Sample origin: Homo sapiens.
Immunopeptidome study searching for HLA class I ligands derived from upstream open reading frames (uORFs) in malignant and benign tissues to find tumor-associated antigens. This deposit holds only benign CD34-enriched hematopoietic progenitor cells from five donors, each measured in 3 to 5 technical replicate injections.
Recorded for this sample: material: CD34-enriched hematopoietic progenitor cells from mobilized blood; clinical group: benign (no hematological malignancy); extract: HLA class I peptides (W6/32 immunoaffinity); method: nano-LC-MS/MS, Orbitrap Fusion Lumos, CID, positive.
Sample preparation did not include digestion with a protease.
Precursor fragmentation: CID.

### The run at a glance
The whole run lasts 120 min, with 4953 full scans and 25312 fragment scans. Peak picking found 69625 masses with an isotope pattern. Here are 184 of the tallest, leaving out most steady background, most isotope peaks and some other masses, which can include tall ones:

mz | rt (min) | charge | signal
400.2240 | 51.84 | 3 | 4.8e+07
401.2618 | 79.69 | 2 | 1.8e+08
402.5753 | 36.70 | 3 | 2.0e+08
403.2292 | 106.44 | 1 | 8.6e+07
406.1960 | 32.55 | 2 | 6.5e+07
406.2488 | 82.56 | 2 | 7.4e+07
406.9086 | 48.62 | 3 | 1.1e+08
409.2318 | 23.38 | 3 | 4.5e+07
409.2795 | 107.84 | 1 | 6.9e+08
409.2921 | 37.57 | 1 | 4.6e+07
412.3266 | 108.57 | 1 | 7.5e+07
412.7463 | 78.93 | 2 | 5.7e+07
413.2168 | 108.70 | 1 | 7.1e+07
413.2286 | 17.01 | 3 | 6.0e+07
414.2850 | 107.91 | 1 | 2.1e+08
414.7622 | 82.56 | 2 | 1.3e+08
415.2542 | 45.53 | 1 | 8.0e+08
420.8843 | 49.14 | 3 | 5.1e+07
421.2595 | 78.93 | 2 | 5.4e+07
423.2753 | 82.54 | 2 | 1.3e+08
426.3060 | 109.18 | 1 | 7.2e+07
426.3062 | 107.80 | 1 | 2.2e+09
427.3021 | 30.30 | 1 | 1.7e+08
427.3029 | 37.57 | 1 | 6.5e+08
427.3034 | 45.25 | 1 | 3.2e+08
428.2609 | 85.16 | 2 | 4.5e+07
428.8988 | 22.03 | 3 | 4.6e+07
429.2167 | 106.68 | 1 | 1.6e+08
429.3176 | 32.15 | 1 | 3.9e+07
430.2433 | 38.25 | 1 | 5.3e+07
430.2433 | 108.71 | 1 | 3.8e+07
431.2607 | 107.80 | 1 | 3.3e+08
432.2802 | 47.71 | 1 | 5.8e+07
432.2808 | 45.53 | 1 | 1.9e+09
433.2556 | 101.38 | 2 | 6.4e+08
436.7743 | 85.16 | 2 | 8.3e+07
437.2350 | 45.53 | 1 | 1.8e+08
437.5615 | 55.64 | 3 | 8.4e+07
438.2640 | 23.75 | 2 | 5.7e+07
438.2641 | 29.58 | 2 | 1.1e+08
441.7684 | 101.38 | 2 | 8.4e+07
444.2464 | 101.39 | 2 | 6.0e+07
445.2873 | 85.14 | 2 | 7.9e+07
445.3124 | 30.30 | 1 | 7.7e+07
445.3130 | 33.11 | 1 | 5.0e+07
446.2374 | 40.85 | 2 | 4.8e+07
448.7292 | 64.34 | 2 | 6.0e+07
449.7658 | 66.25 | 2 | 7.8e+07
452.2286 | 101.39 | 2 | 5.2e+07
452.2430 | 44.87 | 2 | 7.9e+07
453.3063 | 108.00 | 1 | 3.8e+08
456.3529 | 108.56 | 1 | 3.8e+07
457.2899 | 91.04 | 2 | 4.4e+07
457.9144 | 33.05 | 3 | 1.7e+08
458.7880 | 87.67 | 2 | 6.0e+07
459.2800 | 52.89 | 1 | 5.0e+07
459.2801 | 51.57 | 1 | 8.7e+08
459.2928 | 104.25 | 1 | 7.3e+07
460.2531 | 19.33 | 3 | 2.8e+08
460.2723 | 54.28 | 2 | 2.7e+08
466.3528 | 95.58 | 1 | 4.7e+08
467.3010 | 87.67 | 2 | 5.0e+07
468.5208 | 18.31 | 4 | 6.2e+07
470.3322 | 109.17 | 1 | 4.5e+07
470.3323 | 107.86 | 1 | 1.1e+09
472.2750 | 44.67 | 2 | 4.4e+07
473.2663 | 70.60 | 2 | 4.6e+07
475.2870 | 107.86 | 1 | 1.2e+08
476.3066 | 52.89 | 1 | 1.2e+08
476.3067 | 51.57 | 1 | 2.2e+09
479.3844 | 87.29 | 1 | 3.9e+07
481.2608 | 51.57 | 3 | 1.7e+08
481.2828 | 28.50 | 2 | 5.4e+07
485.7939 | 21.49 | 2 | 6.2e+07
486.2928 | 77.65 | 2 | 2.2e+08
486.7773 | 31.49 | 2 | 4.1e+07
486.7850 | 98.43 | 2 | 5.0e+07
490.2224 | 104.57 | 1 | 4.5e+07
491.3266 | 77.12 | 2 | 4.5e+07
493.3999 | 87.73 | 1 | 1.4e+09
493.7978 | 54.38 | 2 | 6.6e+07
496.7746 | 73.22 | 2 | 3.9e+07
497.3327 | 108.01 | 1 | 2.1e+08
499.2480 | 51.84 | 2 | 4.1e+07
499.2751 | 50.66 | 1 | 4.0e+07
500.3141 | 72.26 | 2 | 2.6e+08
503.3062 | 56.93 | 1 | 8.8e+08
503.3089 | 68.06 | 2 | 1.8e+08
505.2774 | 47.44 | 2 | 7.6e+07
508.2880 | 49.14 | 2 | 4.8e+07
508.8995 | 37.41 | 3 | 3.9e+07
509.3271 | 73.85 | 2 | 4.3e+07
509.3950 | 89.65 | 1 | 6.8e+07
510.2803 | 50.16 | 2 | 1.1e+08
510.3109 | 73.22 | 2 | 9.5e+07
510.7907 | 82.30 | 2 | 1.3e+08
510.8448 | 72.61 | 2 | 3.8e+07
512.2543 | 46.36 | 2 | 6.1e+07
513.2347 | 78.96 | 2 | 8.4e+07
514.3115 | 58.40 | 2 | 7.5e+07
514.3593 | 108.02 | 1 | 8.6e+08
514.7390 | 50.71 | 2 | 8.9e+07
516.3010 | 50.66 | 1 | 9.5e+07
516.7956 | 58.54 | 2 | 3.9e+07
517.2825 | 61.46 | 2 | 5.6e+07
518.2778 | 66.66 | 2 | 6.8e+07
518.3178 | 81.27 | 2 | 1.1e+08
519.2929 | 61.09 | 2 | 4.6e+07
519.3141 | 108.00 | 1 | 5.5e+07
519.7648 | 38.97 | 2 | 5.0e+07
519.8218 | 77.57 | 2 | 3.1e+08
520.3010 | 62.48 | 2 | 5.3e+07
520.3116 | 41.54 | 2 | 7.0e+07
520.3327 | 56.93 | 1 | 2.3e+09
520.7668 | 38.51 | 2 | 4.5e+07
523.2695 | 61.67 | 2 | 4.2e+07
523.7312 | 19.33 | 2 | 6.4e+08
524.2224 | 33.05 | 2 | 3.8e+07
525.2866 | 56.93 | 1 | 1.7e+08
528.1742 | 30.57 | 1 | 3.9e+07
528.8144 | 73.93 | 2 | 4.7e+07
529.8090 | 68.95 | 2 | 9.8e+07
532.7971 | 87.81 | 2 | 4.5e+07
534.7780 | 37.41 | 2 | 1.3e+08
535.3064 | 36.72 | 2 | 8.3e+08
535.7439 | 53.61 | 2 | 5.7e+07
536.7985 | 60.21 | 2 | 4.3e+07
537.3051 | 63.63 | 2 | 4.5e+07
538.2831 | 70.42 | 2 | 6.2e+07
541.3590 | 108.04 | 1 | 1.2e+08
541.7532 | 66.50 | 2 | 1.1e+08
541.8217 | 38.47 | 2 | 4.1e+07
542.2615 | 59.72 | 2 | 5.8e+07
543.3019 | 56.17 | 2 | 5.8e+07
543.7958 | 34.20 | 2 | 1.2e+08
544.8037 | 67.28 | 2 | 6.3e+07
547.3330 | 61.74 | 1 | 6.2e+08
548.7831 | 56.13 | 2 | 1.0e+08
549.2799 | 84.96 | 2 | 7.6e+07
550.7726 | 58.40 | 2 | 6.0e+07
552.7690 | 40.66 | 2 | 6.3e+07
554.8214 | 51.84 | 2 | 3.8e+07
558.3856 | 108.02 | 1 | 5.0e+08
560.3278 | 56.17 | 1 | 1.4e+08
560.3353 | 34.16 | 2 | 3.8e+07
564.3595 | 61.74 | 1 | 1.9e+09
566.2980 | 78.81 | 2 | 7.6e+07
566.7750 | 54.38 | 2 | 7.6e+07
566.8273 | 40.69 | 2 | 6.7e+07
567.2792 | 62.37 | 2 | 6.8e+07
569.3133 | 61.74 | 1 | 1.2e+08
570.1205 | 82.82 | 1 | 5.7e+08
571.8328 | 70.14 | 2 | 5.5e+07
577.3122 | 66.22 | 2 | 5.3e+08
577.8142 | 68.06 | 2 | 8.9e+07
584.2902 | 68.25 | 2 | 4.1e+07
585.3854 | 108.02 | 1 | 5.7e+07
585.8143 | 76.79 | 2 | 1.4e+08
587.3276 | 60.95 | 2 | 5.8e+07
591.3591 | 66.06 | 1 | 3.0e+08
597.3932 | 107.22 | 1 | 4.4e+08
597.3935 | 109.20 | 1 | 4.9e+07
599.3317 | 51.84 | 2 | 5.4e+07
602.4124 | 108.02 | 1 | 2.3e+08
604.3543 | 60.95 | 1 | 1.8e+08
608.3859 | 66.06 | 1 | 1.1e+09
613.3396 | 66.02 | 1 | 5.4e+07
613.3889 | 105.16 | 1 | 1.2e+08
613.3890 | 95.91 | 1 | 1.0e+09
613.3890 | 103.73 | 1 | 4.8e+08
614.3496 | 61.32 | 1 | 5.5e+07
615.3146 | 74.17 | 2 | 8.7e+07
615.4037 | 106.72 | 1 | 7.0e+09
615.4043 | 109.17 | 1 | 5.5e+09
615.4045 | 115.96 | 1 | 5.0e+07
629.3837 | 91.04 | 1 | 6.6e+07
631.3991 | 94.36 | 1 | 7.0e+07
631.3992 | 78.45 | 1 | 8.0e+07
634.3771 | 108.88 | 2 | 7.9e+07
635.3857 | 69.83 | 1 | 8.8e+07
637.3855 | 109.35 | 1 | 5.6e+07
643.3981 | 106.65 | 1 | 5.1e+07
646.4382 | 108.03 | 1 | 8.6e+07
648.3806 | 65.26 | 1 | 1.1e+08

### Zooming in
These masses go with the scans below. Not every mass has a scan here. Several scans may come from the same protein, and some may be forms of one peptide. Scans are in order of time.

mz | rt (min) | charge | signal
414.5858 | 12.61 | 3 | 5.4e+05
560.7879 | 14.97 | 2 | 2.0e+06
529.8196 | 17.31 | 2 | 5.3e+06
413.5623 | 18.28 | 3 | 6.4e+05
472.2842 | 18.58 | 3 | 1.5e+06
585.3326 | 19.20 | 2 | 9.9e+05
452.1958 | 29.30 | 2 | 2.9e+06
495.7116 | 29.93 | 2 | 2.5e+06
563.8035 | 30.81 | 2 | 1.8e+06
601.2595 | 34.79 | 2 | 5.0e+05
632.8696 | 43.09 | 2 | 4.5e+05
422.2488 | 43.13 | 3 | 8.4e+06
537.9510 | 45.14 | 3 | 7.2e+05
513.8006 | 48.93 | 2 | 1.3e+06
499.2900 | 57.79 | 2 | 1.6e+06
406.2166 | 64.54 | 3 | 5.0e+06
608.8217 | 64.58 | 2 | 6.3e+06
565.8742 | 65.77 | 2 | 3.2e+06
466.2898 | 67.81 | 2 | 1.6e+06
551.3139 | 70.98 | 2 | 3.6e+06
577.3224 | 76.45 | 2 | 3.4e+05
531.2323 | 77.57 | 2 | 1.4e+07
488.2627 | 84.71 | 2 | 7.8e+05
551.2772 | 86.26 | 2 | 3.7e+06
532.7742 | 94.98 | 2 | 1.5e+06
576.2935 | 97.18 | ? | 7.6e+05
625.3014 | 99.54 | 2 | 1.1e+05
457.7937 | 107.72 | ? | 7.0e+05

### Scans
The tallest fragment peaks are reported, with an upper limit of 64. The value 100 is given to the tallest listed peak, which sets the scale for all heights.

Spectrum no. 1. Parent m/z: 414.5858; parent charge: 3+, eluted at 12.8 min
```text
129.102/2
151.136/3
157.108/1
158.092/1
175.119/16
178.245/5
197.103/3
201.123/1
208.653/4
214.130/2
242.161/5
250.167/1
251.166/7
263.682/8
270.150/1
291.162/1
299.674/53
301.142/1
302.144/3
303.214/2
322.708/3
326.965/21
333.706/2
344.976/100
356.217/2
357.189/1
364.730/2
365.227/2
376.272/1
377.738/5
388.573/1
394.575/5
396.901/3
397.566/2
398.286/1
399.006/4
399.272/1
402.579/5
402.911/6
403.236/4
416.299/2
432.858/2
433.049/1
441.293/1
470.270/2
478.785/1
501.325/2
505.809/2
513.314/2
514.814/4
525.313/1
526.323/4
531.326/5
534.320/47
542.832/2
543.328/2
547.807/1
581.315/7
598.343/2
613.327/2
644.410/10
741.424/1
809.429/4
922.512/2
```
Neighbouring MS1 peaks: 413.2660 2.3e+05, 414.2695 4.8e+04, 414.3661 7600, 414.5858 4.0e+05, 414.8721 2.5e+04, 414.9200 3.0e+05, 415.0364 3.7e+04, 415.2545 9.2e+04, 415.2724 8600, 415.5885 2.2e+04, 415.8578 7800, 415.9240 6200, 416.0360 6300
Match: GRIRDIDLKR (confident)
Matched peaks: 175.119 is y1, 303.214 is y2, 416.299 is y3, 208.653 is y3++, 531.326 is y4, 644.410 is y5, 322.708 is y5++, 514.814 is y8++, 214.130 is b2, 242.161 is b4++, 598.343 is b5, 299.674 is b5++, 356.217 is b6++, 470.270 is b8++, 534.320 is b9++, 157.108 is y1-H2O, 158.092 is y1-NH3, 398.286 is y3-H2O, 399.272 is y3-NH3, 513.314 is y4-H2O, 741.424 is y6-H2O, 505.809 is y8-H2O++, 197.103 is b2-NH3, 581.315 is b5-NH3, 291.162 is b5-NH3++, 809.429 is b7-NH3, 922.512 is b8-NH3, 525.313 is b9-H2O++

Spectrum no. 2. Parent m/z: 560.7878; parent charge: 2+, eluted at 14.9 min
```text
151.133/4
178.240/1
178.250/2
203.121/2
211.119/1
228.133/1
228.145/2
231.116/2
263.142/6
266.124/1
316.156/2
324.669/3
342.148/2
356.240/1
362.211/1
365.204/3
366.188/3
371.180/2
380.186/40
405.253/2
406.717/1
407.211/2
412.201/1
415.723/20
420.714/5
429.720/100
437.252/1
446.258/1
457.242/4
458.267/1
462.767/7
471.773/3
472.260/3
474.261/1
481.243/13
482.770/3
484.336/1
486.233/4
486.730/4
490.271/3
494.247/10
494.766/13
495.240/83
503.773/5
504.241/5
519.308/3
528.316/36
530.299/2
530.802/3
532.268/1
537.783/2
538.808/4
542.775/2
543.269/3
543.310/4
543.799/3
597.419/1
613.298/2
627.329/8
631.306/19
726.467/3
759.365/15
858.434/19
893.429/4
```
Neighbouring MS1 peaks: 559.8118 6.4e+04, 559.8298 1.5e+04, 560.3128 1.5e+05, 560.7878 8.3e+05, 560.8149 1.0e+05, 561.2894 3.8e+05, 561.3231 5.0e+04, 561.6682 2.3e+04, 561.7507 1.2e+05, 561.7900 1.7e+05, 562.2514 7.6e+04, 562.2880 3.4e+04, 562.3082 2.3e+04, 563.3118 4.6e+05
Match: ARHEHQVML (confident)
Matched peaks: 263.142 is y2, 362.211 is y3, 490.271 is y4, 627.329 is y5, 893.429 is y7, 228.145 is b2, 365.204 is b3, 494.247 is b4, 631.306 is b5, 316.156 is b5++, 759.365 is b6, 380.186 is b6++, 858.434 is b7, 429.720 is b7++, 495.240 is b8++, 472.260 is y4-H2O, 211.119 is b2-NH3, 613.298 is b5-H2O, 371.180 is b6-H2O++, 420.714 is b7-H2O++, 486.233 is b8-H2O++, 486.730 is b8-NH3++, 203.121 is int VM-CO, 228.133 is int QV, 231.116 is int VM, 266.124 is int HQ

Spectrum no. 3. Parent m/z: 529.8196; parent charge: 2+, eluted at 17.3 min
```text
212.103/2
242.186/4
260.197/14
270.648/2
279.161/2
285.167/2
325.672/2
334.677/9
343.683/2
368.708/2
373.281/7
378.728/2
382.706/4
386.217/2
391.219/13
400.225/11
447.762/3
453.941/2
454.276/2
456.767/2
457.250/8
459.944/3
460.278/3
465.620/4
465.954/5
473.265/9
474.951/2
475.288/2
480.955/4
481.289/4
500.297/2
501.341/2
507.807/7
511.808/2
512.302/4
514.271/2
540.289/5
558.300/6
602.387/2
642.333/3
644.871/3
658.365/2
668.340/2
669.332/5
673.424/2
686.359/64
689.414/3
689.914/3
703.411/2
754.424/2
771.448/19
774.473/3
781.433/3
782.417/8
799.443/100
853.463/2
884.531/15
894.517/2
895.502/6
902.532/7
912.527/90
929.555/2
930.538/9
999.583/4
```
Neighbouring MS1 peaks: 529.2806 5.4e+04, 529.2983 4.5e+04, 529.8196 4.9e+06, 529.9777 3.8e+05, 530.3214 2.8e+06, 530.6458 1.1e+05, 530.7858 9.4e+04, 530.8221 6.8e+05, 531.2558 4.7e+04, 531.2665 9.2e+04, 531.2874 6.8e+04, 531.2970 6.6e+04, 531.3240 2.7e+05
Match: RQTATQLLK (confident)
Matched peaks: 260.197 is y2, 373.281 is y3, 501.341 is y4, 602.387 is y5, 673.424 is y6, 774.473 is y7, 902.532 is y8, 285.167 is b2, 386.217 is b3, 457.250 is b4, 558.300 is b5, 686.359 is b6, 343.683 is b6++, 799.443 is b7, 400.225 is b7++, 912.527 is b8, 456.767 is b8++, 242.186 is y2-H2O, 540.289 is b5-H2O, 270.648 is b5-H2O++, 669.332 is b6-NH3, 334.677 is b6-H2O++, 781.433 is b7-H2O, 782.417 is b7-NH3, 391.219 is b7-H2O++, 894.517 is b8-H2O, 895.502 is b8-NH3, 447.762 is b8-H2O++, 658.365 is a6, 771.448 is a7, 884.531 is a8

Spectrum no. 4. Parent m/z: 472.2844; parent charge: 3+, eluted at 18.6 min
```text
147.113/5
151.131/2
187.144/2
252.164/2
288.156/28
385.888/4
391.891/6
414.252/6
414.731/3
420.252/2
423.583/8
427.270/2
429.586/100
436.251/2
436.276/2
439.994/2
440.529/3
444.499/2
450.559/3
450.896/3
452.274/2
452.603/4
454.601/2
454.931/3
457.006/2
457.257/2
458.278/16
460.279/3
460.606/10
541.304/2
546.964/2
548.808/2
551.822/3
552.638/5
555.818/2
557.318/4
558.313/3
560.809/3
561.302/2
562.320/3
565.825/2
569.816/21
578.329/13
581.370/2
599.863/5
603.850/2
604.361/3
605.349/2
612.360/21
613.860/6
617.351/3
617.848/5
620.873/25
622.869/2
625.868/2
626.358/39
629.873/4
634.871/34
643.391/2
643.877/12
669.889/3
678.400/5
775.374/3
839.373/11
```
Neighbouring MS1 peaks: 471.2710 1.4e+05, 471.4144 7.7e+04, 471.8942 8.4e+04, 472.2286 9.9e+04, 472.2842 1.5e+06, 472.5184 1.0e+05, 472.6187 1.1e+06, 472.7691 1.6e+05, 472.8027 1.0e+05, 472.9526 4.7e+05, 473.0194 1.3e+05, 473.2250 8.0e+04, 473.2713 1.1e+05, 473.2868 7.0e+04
Match: RRTSGIIEIEIK (probable)
Matched peaks: 147.113 is y1, 551.822 is y10++, 629.873 is y11++, 420.252 is y11+++, 558.313 is b5, 578.329 is b10++, 634.871 is b11++, 620.873 is y11-H2O++, 569.816 is b10-NH3++, 625.868 is b11-H2O++, 626.358 is b11-NH3++

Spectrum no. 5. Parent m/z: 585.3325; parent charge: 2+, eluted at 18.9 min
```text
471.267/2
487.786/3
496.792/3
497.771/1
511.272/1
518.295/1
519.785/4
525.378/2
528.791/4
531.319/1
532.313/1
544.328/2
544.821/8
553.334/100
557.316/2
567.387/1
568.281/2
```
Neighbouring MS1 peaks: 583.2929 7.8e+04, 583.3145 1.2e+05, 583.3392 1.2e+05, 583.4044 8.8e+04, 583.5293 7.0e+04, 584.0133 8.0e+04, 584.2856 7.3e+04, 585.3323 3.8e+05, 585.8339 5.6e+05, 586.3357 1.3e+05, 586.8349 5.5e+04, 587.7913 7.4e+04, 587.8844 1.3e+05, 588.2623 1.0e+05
Match: RRM[Oxidation]LVQTHL (possible)
Matched peaks: 519.785 is b8++, 511.272 is b8-NH3++, 553.334 is parent-CH4SO++

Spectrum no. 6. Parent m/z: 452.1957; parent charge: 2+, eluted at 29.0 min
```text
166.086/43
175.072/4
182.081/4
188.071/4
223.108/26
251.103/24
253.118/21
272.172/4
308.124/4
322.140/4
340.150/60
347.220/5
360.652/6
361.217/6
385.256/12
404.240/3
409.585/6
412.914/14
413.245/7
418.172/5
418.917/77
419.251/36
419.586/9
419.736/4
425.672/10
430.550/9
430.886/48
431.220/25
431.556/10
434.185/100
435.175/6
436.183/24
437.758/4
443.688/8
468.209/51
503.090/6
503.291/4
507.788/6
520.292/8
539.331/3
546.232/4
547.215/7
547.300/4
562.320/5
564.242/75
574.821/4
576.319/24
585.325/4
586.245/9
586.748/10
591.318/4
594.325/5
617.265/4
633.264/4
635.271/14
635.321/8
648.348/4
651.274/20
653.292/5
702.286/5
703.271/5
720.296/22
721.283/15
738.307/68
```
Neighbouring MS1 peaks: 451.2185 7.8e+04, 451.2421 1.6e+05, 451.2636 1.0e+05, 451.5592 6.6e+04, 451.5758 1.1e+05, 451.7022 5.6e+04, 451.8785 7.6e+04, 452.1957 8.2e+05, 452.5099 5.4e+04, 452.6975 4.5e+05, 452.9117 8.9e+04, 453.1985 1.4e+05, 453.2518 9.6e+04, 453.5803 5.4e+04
Match: SYGQQSSF (confident)
Matched peaks: 166.086 is y1, 253.118 is y2, 340.150 is y3, 468.209 is y4, 653.292 is y6, 251.103 is b2, 308.124 is b3, 436.183 is b4, 564.242 is b5, 651.274 is b6, 738.307 is b7, 322.140 is y3-H2O, 418.172 is b4-H2O, 546.232 is b5-H2O, 547.215 is b5-NH3, 633.264 is b6-H2O, 720.296 is b7-H2O, 721.283 is b7-NH3, 223.108 is a2, 175.072 is int SS

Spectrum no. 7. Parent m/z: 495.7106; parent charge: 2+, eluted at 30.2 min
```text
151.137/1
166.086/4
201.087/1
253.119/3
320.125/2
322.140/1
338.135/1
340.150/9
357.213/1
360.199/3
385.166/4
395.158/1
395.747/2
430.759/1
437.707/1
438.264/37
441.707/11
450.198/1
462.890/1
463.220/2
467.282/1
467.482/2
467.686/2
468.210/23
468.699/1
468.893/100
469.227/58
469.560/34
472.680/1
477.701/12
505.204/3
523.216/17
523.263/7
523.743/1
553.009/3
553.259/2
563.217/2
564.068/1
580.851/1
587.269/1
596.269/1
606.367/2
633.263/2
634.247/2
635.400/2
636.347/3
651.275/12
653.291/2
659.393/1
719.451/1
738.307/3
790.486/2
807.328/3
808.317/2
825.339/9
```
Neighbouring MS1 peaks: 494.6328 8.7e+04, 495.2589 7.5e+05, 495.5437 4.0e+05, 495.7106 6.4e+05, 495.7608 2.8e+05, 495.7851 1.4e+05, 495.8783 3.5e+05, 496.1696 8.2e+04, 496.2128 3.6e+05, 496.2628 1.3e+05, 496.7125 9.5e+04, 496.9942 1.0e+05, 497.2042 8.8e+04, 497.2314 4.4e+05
Relative to scan 6, the neutral mass is about 87.03 Da heavier. The peaks in common include that scan's y1, y2, y3, y4 and y6. Shifted by that mass: that scan's b2 to 338.135 (b3 here), b3 to 395.158 (b4 here), b4 to 523.216 (b5 here), b5 to 651.275 (b6 here), b6 to 738.307 (b7 here).
Match: SSYGQQSSF (confident)
Matched peaks: 166.086 is y1, 253.119 is y2, 340.150 is y3, 468.210 is y4, 596.269 is y5, 653.291 is y6, 338.135 is b3, 395.158 is b4, 523.216 is b5, 651.275 is b6, 738.307 is b7, 825.339 is b8, 322.140 is y3-H2O, 450.198 is y4-H2O, 320.125 is b3-H2O, 505.204 is b5-H2O, 633.263 is b6-H2O, 634.247 is b6-NH3, 807.328 is b8-H2O, 808.317 is b8-NH3

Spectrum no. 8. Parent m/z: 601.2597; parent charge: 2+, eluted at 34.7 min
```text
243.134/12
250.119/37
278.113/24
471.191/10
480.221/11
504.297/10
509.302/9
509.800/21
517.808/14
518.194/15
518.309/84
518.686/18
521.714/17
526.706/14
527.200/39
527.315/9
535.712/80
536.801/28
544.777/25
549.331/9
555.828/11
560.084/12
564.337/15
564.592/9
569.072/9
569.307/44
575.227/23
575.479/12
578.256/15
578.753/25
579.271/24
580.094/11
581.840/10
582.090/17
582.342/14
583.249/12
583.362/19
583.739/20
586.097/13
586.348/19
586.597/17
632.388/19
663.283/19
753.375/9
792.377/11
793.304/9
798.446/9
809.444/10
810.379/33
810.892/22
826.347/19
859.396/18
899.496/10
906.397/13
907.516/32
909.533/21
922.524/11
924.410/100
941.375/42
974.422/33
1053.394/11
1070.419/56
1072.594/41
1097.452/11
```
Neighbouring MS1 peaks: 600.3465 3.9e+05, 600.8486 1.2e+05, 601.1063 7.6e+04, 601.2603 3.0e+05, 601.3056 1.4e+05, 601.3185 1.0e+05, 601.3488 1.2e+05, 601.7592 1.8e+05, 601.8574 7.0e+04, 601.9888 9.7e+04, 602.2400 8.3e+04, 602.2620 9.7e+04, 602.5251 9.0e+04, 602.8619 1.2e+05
Match: NYNDRYDEI (confident)
Matched peaks: 924.410 is y7, 278.113 is b2, 663.283 is b5, 826.347 is b6, 941.375 is b7, 471.191 is b7++, 1070.419 is b8, 535.712 is b8++, 243.134 is y2-H2O, 906.397 is y7-H2O, 1053.394 is b8-NH3, 526.706 is b8-H2O++, 527.200 is b8-NH3++, 250.119 is a2

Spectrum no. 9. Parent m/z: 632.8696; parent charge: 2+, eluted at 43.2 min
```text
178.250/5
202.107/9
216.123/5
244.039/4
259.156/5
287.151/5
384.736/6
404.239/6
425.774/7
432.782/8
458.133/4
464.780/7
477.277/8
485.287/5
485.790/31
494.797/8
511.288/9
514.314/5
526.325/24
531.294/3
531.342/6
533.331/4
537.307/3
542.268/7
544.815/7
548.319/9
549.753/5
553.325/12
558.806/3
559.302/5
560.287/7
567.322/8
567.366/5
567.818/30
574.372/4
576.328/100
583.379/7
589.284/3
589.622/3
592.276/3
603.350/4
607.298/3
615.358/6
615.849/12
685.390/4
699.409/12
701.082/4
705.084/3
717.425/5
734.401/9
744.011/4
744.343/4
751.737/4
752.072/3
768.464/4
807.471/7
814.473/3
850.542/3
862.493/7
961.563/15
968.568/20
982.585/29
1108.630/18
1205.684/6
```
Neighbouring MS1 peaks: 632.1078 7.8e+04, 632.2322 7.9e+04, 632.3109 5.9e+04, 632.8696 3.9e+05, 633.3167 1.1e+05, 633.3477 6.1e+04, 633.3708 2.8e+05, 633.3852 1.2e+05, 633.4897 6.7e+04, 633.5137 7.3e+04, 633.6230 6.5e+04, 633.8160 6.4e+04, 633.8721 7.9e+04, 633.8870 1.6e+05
Match: RFVKWPRYI (confident)
Matched peaks: 548.319 is y4, 734.401 is y5, 862.493 is y6, 961.563 is y7, 1108.630 is y8, 531.342 is b4, 717.425 is b5, 814.473 is b6, 485.790 is b7++, 567.322 is b8++, 531.294 is y4-NH3, 287.151 is b2-NH3, 514.314 is b4-NH3, 699.409 is b5-H2O, 477.277 is b7-NH3++, 558.806 is b8-NH3++

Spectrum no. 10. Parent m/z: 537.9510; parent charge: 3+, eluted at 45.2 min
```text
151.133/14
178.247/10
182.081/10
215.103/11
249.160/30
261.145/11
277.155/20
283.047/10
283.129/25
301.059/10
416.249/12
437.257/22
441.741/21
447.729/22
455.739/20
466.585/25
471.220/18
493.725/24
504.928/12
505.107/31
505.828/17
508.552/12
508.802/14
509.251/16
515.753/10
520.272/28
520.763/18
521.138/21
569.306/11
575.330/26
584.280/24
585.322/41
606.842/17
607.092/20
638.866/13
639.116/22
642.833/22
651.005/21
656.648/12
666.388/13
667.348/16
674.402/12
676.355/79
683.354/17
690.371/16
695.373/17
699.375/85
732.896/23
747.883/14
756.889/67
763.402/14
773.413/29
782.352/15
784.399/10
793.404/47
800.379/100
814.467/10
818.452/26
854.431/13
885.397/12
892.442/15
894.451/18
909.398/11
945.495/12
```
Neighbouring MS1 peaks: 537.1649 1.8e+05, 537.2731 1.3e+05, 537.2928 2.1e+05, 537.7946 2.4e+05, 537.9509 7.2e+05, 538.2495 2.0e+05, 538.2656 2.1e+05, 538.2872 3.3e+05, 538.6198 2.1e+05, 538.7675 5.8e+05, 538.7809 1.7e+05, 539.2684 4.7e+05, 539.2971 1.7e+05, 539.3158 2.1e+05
Match: VDLDKKETVWHLE (confident)
Matched peaks: 261.145 is y2, 584.280 is y4, 683.354 is y5, 784.399 is y6, 585.322 is y9++, 642.833 is y10++, 699.375 is y11++, 466.585 is y11+++, 756.889 is y12++, 504.928 is y12+++, 215.103 is b2, 676.355 is b11++, 732.896 is b12++, 690.371 is y11-H2O++, 747.883 is y12-H2O++, 277.155 is b5-H2O++, 667.348 is b11-H2O++

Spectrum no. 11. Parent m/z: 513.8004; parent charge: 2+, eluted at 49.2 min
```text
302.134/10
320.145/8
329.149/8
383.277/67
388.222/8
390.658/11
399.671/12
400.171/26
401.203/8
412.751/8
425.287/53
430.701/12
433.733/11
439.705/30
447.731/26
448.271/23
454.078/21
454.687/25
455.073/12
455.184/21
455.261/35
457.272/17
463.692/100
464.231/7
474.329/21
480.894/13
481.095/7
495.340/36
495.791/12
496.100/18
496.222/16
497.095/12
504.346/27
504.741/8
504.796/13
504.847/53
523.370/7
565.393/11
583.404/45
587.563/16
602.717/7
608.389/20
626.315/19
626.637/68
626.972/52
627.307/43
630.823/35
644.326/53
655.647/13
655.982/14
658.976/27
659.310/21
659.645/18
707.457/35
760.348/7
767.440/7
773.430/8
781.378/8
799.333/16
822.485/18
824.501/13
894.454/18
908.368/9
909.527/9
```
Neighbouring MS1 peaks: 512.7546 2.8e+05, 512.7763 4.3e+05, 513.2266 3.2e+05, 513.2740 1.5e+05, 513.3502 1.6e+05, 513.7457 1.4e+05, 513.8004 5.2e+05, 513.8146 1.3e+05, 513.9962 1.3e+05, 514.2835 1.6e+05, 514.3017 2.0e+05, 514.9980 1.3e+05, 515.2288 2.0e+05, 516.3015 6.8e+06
Match: RLLPQVDSV (confident)
Matched peaks: 320.145 is y3, 644.326 is y6, 383.277 is b3, 608.389 is b5, 707.457 is b6, 822.485 is b7, 455.261 is b8++, 302.134 is y3-H2O, 401.203 is y4-H2O, 626.315 is y6-H2O, 504.796 is parent-H2O++

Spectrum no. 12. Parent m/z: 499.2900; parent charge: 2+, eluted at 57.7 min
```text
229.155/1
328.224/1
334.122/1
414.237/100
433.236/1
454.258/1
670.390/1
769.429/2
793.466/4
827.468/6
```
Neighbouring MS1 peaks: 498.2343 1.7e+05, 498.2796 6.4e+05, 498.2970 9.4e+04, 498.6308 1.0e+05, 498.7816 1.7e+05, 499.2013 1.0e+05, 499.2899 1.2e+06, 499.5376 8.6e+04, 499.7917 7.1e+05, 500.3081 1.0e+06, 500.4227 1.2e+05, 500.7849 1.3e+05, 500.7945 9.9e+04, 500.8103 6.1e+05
Match: GLPEKPFPL (probable)
Matched peaks: 229.155 is y2, 827.468 is y7, 414.237 is y7++, 769.429 is b7

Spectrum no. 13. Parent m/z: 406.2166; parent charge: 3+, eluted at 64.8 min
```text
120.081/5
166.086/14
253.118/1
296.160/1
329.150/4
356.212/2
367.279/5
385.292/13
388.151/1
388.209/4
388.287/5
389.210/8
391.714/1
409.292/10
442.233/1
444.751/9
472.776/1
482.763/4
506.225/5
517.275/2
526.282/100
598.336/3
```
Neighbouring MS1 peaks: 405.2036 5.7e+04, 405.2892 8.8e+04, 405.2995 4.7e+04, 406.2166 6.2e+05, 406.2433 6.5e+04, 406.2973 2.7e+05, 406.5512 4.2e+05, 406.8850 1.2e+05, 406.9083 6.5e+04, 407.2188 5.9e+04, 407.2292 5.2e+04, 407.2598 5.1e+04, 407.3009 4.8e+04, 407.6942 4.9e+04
Match: KFDDIRIYF (confident)
Matched peaks: 166.086 is y1, 329.150 is y2, 442.233 is y3, 598.336 is y4, 356.212 is y5++, 506.225 is b4, 388.209 is b6++, 444.751 is b7++, 526.282 is b8++, 517.275 is b8-H2O++, 120.081 is Imm-F

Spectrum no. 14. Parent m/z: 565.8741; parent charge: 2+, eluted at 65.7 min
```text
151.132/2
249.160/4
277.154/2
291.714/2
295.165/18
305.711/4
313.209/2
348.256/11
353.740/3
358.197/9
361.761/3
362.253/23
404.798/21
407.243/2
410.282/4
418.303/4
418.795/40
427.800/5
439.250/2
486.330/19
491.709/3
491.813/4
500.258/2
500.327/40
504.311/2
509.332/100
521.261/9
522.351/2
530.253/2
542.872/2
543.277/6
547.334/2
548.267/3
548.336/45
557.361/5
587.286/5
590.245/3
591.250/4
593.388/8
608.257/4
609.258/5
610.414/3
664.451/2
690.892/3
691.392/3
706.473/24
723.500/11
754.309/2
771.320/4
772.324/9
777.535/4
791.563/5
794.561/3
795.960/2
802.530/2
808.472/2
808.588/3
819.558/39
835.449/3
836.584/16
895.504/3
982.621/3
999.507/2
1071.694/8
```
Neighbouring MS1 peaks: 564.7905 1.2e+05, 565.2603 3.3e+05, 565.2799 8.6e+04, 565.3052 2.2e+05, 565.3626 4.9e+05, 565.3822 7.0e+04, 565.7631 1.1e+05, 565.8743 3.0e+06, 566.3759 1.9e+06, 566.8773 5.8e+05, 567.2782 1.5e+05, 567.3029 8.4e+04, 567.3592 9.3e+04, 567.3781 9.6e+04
Match: RRLLALIYL (confident)
Matched peaks: 295.165 is y2, 313.209 is b2, 610.414 is b5, 305.711 is b5++, 723.500 is b6, 362.253 is b6++, 836.584 is b7, 418.795 is b7++, 500.327 is b8++, 277.154 is y2-H2O, 522.351 is b4-NH3, 593.388 is b5-NH3, 706.473 is b6-NH3, 353.740 is b6-NH3++, 819.558 is b7-NH3, 410.282 is b7-NH3++, 982.621 is b8-NH3, 491.813 is b8-NH3++, 808.588 is a7, 557.361 is parent-NH3++

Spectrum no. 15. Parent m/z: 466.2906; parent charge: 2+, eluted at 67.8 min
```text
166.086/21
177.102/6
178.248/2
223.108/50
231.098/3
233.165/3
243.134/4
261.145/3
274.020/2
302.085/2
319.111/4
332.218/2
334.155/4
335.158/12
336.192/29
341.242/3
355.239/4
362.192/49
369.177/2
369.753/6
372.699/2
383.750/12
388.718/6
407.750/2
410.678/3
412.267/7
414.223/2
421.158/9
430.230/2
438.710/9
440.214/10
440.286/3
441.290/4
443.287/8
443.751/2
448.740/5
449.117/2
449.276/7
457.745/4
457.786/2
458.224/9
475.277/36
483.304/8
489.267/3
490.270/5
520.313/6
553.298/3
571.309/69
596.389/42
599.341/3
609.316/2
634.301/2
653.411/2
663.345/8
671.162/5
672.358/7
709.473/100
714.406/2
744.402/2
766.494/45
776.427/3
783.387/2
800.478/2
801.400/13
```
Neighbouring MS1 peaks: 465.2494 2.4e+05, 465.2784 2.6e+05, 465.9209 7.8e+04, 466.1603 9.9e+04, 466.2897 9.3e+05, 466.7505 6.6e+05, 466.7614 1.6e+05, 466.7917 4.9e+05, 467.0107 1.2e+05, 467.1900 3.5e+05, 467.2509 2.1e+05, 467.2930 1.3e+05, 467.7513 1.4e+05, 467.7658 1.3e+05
Match: GRVVALLGF (confident)
Matched peaks: 166.086 is y1, 223.108 is y2, 336.192 is y3, 449.276 is y4, 520.313 is y5, 412.267 is b4, 483.304 is b5, 596.389 is b6, 709.473 is b7, 355.239 is b7++, 766.494 is b8, 383.750 is b8++

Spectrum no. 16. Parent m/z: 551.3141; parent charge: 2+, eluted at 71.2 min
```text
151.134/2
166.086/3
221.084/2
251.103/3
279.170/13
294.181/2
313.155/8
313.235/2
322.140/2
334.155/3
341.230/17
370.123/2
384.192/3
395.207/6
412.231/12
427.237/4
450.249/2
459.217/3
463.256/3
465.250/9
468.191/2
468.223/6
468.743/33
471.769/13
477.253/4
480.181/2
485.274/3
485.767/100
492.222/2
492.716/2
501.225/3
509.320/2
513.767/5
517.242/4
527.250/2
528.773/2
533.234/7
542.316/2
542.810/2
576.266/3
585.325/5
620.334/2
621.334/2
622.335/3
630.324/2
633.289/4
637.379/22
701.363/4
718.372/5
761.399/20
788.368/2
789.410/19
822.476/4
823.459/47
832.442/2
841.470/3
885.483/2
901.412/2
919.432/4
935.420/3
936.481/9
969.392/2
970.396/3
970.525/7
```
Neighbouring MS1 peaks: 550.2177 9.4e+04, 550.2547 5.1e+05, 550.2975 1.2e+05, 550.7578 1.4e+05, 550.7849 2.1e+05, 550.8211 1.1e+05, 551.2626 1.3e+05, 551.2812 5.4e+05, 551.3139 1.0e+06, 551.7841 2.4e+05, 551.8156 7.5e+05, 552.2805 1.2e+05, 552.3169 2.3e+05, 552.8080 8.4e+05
Match: RLAPAQWFL (confident)
Matched peaks: 279.170 is y2, 465.250 is y3, 761.399 is y6, 832.442 is y7, 341.230 is b3, 509.320 is b5, 637.379 is b6, 823.459 is b7, 412.231 is b7++, 970.525 is b8, 485.767 is b8++, 477.253 is b8-NH3++, 313.235 is a3, 334.155 is int WF
Likely co-fragmented peptide: RYAPMVAFF (2+), giving 166.086 is y1, 313.155 is y2, 384.192 is y3, 718.372 is b6, 789.410 is b7, 936.481 is b8

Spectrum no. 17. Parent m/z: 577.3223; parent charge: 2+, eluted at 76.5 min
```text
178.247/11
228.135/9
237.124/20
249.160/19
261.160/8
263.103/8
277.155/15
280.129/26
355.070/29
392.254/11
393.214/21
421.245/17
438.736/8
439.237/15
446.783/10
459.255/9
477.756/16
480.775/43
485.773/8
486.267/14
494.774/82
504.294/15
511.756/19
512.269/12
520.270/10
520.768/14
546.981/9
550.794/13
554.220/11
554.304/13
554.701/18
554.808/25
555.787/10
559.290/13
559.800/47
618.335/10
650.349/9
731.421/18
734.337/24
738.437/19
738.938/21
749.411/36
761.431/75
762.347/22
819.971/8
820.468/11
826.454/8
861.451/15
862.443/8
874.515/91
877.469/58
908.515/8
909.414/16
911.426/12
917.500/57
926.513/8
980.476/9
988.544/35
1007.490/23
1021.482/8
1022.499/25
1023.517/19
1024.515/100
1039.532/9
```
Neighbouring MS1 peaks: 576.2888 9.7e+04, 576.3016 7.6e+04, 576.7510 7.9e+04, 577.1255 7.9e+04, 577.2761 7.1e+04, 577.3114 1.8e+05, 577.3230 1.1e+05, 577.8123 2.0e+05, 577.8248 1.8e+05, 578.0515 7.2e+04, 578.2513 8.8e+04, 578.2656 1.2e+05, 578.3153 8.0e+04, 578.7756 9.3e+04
Match: SRFLSGIINF (probable)
Matched peaks: 280.129 is y2, 393.214 is y3, 650.349 is y6, 504.294 is b4, 761.431 is b7, 874.515 is b8, 263.103 is y2-NH3, 485.773 is b9-H2O++, 486.267 is b9-NH3++

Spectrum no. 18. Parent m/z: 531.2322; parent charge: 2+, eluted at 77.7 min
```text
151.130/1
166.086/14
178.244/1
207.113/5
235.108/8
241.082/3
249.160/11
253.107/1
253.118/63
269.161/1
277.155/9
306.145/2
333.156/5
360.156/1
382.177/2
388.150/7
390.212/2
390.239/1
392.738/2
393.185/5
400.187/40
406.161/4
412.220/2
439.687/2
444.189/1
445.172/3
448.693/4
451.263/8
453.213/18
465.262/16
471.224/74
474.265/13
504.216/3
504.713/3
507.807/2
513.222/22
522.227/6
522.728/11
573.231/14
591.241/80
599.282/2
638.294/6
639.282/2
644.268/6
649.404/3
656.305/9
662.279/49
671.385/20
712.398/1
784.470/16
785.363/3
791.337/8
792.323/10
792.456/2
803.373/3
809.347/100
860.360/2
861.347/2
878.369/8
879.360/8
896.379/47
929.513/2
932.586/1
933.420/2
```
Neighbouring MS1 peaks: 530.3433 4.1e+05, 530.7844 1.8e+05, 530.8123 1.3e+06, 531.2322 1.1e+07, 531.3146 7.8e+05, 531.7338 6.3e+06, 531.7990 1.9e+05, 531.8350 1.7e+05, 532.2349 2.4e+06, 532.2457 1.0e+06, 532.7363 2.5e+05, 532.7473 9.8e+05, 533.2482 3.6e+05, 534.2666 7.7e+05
Match: EEFGQAFSF (confident)
Matched peaks: 166.086 is y1, 253.118 is y2, 400.187 is y3, 471.224 is y4, 599.282 is y5, 656.305 is y6, 803.373 is y7, 406.161 is b3, 591.241 is b5, 662.279 is b6, 809.347 is b7, 896.379 is b8, 235.108 is y2-H2O, 382.177 is y3-H2O, 453.213 is y4-H2O, 638.294 is y6-H2O, 639.282 is y6-NH3, 785.363 is y7-H2O, 241.082 is b2-H2O, 388.150 is b3-H2O, 445.172 is b4-H2O, 573.231 is b5-H2O, 644.268 is b6-H2O, 791.337 is b7-H2O, 792.323 is b7-NH3, 878.369 is b8-H2O, 879.360 is b8-NH3, 522.227 is parent-H2O++, 306.145 is int AFS, 333.156 is int FGQ

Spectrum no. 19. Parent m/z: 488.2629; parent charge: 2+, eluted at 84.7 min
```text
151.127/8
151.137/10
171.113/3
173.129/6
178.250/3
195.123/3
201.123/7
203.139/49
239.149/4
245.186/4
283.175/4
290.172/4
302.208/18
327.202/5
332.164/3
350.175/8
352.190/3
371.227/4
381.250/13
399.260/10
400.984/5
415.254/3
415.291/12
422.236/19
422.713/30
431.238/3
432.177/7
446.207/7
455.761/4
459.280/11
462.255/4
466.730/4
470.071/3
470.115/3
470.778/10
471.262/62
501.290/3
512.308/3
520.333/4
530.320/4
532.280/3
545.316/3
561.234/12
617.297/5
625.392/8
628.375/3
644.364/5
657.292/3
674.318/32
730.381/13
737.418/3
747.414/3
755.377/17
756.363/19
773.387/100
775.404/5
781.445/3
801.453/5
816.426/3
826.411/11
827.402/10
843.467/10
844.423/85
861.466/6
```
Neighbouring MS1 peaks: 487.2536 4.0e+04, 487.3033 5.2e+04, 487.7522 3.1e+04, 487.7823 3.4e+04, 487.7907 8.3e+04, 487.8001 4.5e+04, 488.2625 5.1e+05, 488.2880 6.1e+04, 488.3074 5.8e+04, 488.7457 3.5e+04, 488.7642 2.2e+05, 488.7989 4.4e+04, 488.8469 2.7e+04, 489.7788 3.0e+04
Match: SIMNDLVAL (confident)
Matched peaks: 203.139 is y2, 302.208 is y3, 415.291 is y4, 530.320 is y5, 644.364 is y6, 775.404 is y7, 201.123 is b2, 332.164 is b3, 446.207 is b4, 561.234 is b5, 674.318 is b6, 773.387 is b7, 844.423 is b8, 512.308 is y5-H2O, 657.292 is b6-NH3, 755.377 is b7-H2O, 756.363 is b7-NH3, 826.411 is b8-H2O, 827.402 is b8-NH3, 173.129 is a2, 816.426 is a8, 171.113 is int VA

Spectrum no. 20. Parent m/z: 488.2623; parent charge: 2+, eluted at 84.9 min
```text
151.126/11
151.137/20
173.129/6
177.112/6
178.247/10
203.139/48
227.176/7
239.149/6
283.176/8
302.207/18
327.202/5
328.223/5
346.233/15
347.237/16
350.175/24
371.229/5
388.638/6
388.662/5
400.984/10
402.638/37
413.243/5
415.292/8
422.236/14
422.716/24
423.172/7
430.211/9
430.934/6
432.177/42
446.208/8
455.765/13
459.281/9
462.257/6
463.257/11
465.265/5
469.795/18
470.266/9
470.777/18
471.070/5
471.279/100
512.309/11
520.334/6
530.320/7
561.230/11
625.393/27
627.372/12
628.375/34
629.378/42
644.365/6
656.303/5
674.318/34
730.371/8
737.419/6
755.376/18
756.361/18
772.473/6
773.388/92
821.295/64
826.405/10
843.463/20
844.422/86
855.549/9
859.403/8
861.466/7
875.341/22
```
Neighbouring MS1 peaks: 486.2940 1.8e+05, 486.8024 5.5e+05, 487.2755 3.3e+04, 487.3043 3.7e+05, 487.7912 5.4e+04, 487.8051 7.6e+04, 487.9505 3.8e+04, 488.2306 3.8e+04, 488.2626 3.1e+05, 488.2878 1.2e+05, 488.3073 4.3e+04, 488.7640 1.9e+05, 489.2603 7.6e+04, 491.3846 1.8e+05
Same precursor as scan 19 and at about the same time. Recurring here: scan 19's b6, b7, b8, y2, y3, y4, y5 and y6.
Match: SIMNDLVAL (probable)
Matched peaks: 203.139 is y2, 302.207 is y3, 415.292 is y4, 530.320 is y5, 644.365 is y6, 446.208 is b4, 561.230 is b5, 674.318 is b6, 773.388 is b7, 844.422 is b8, 512.309 is y5-H2O, 656.303 is b6-H2O, 755.376 is b7-H2O, 756.361 is b7-NH3, 826.405 is b8-H2O, 173.129 is a2

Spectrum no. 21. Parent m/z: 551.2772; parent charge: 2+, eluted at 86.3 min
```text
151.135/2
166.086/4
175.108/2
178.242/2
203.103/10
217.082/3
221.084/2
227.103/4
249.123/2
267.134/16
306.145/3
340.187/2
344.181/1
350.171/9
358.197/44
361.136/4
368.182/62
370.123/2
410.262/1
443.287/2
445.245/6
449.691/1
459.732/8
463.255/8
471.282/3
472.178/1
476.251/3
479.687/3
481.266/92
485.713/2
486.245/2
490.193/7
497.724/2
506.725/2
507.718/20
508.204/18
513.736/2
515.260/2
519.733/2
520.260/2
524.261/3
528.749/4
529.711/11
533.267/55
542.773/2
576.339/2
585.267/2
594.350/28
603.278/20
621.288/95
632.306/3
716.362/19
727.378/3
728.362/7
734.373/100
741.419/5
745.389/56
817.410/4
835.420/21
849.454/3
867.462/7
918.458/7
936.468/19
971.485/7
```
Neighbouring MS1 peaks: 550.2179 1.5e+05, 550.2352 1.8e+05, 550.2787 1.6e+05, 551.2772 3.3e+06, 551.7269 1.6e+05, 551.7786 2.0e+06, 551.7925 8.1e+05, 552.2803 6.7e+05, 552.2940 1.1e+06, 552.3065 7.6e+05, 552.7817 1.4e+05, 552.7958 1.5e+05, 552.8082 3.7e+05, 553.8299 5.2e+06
Match: SEGSFLLTTF (confident)
Matched peaks: 166.086 is y1, 267.134 is y2, 368.182 is y3, 481.266 is y4, 594.350 is y5, 741.419 is y6, 217.082 is b2, 361.136 is b4, 508.204 is b5, 621.288 is b6, 734.373 is b7, 835.420 is b8, 936.468 is b9, 249.123 is y2-H2O, 350.171 is y3-H2O, 463.255 is y4-H2O, 576.339 is y5-H2O, 867.462 is y8-H2O, 490.193 is b5-H2O, 603.278 is b6-H2O, 716.362 is b7-H2O, 817.410 is b8-H2O, 918.458 is b9-H2O, 175.108 is int TT-CO, 203.103 is int TT

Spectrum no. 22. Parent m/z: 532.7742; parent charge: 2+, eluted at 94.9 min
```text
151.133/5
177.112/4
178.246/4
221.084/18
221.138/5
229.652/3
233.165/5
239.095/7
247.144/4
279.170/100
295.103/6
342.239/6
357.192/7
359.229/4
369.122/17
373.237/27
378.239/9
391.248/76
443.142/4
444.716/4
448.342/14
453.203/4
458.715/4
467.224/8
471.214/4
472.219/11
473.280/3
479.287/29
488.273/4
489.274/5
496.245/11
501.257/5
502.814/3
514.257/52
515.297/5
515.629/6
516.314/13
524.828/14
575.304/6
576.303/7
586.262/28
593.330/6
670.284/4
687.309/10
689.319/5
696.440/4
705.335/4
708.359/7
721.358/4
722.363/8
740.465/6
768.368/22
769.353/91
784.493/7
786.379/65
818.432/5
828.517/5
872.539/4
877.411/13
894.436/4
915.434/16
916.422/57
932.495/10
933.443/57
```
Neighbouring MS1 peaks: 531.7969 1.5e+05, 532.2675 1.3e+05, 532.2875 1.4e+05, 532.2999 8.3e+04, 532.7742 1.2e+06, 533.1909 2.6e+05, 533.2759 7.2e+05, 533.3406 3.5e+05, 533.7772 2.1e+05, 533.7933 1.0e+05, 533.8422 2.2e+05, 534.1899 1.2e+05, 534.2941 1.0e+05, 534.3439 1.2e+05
Match: PWTSNTVFL (confident)
Matched peaks: 279.170 is y2, 378.239 is y3, 479.287 is y4, 593.330 is y5, 472.219 is b4, 586.262 is b5, 687.309 is b6, 786.379 is b7, 933.443 is b8, 576.303 is y5-NH3, 670.284 is b6-NH3, 768.368 is b7-H2O, 769.353 is b7-NH3, 915.434 is b8-H2O, 916.422 is b8-NH3, 357.192 is a3, 247.144 is int VF

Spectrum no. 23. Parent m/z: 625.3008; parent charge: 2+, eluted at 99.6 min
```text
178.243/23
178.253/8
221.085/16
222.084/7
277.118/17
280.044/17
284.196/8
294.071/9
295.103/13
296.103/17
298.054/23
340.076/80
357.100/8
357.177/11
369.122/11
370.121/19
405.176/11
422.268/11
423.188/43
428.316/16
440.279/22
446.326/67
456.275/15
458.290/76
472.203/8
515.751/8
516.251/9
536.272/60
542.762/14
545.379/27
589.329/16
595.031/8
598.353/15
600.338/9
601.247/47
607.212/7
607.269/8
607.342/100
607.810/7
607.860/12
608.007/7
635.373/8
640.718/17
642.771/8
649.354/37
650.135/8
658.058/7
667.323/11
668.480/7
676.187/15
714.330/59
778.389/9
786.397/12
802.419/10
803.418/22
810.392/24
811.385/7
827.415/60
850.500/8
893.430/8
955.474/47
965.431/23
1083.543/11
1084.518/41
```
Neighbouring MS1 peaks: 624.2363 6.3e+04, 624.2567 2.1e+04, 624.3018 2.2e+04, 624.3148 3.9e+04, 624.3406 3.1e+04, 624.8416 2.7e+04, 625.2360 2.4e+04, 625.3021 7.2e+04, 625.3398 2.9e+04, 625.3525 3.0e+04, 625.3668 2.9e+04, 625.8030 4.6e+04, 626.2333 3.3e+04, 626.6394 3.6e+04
Match: NEIDELLQEF (confident)
Matched peaks: 423.188 is y3, 536.272 is y4, 649.354 is y5, 893.430 is y7, 357.177 is b3, 472.203 is b4, 601.247 is b5, 714.330 is b6, 827.415 is b7, 955.474 is b8, 1084.518 is b9, 277.118 is y2-H2O, 405.176 is y3-H2O, 810.392 is b7-NH3

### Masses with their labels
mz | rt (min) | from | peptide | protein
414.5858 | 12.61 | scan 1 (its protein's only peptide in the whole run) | GRIRDIDLKR | SRSF5 (rests on one peptide)
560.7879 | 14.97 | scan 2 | ARHEHQVML | NONO
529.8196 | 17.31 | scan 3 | RQTATQLLK | RPL7A
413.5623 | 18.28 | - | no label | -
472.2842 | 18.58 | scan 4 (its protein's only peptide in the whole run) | RRTSGIIEIEIK | CNNM2 (rests on one peptide)
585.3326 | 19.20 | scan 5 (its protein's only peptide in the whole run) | RRM[Oxidation]LVQTHL (uncertain) | SEPTIN1, if the peptide is right (rests on one peptide)
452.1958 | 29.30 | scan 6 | SYGQQSSF | EWSR1
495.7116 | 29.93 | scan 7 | SSYGQQSSF | EWSR1
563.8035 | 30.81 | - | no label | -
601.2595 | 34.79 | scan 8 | NYNDRYDEI | RPL7A
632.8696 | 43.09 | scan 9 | RFVKWPRYI | RPL7A
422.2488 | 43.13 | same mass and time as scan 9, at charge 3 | RFVKWPRYI | RPL7A
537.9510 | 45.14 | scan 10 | VDLDKKETVWHLE | HLA-DPA1
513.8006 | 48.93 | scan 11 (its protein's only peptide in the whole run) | RLLPQVDSV | ZCCHC2 (rests on one peptide)
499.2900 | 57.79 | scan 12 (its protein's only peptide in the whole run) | GLPEKPFPL | PLCB2 (rests on one peptide)
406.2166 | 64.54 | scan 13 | KFDDIRIYF | ZNFX1
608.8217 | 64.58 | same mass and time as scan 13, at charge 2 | KFDDIRIYF | ZNFX1
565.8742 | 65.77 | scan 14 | RRLLALIYL | GOLPH3
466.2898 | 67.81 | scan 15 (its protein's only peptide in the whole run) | GRVVALLGF | BAK1 (rests on one peptide)
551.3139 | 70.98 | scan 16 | RLAPAQWFL | S1PR4
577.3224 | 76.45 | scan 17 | SRFLSGIINF | NUF2
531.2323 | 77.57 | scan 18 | EEFGQAFSF | HLA-DPA1
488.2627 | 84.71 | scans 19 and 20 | SIMNDLVAL | MAP3K3
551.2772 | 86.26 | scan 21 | SEGSFLLTTF | NONO
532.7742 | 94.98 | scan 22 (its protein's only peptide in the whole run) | PWTSNTVFL | OXER1 (rests on one peptide)
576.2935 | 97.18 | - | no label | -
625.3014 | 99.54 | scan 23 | NEIDELLQEF | SSU72
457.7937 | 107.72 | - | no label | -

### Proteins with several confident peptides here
- Scans 2 and 21: 2 peptides of Non-POU domain-containing octamer-binding protein (NONO, Q15233). These scans cover residues 209-218 and 303-311 of its 471 residues.
- Scans 3, 8 and 9: 3 peptides of Large ribosomal subunit protein eL8 (RPL7A, P62424). These scans cover residues 53-61, 89-97 and 225-233 of its 266 residues.
- Scans 6 and 7: 2 peptides of RNA-binding protein EWS (EWSR1, Q01844). These scans cover residues 259-267 of its 656 residues.
- Scans 10 and 18: 2 peptides of HLA class II histocompatibility antigen, DP alpha 1 chain (HLA-DPA1, P20036). These scans cover residues 65-85 of its 260 residues.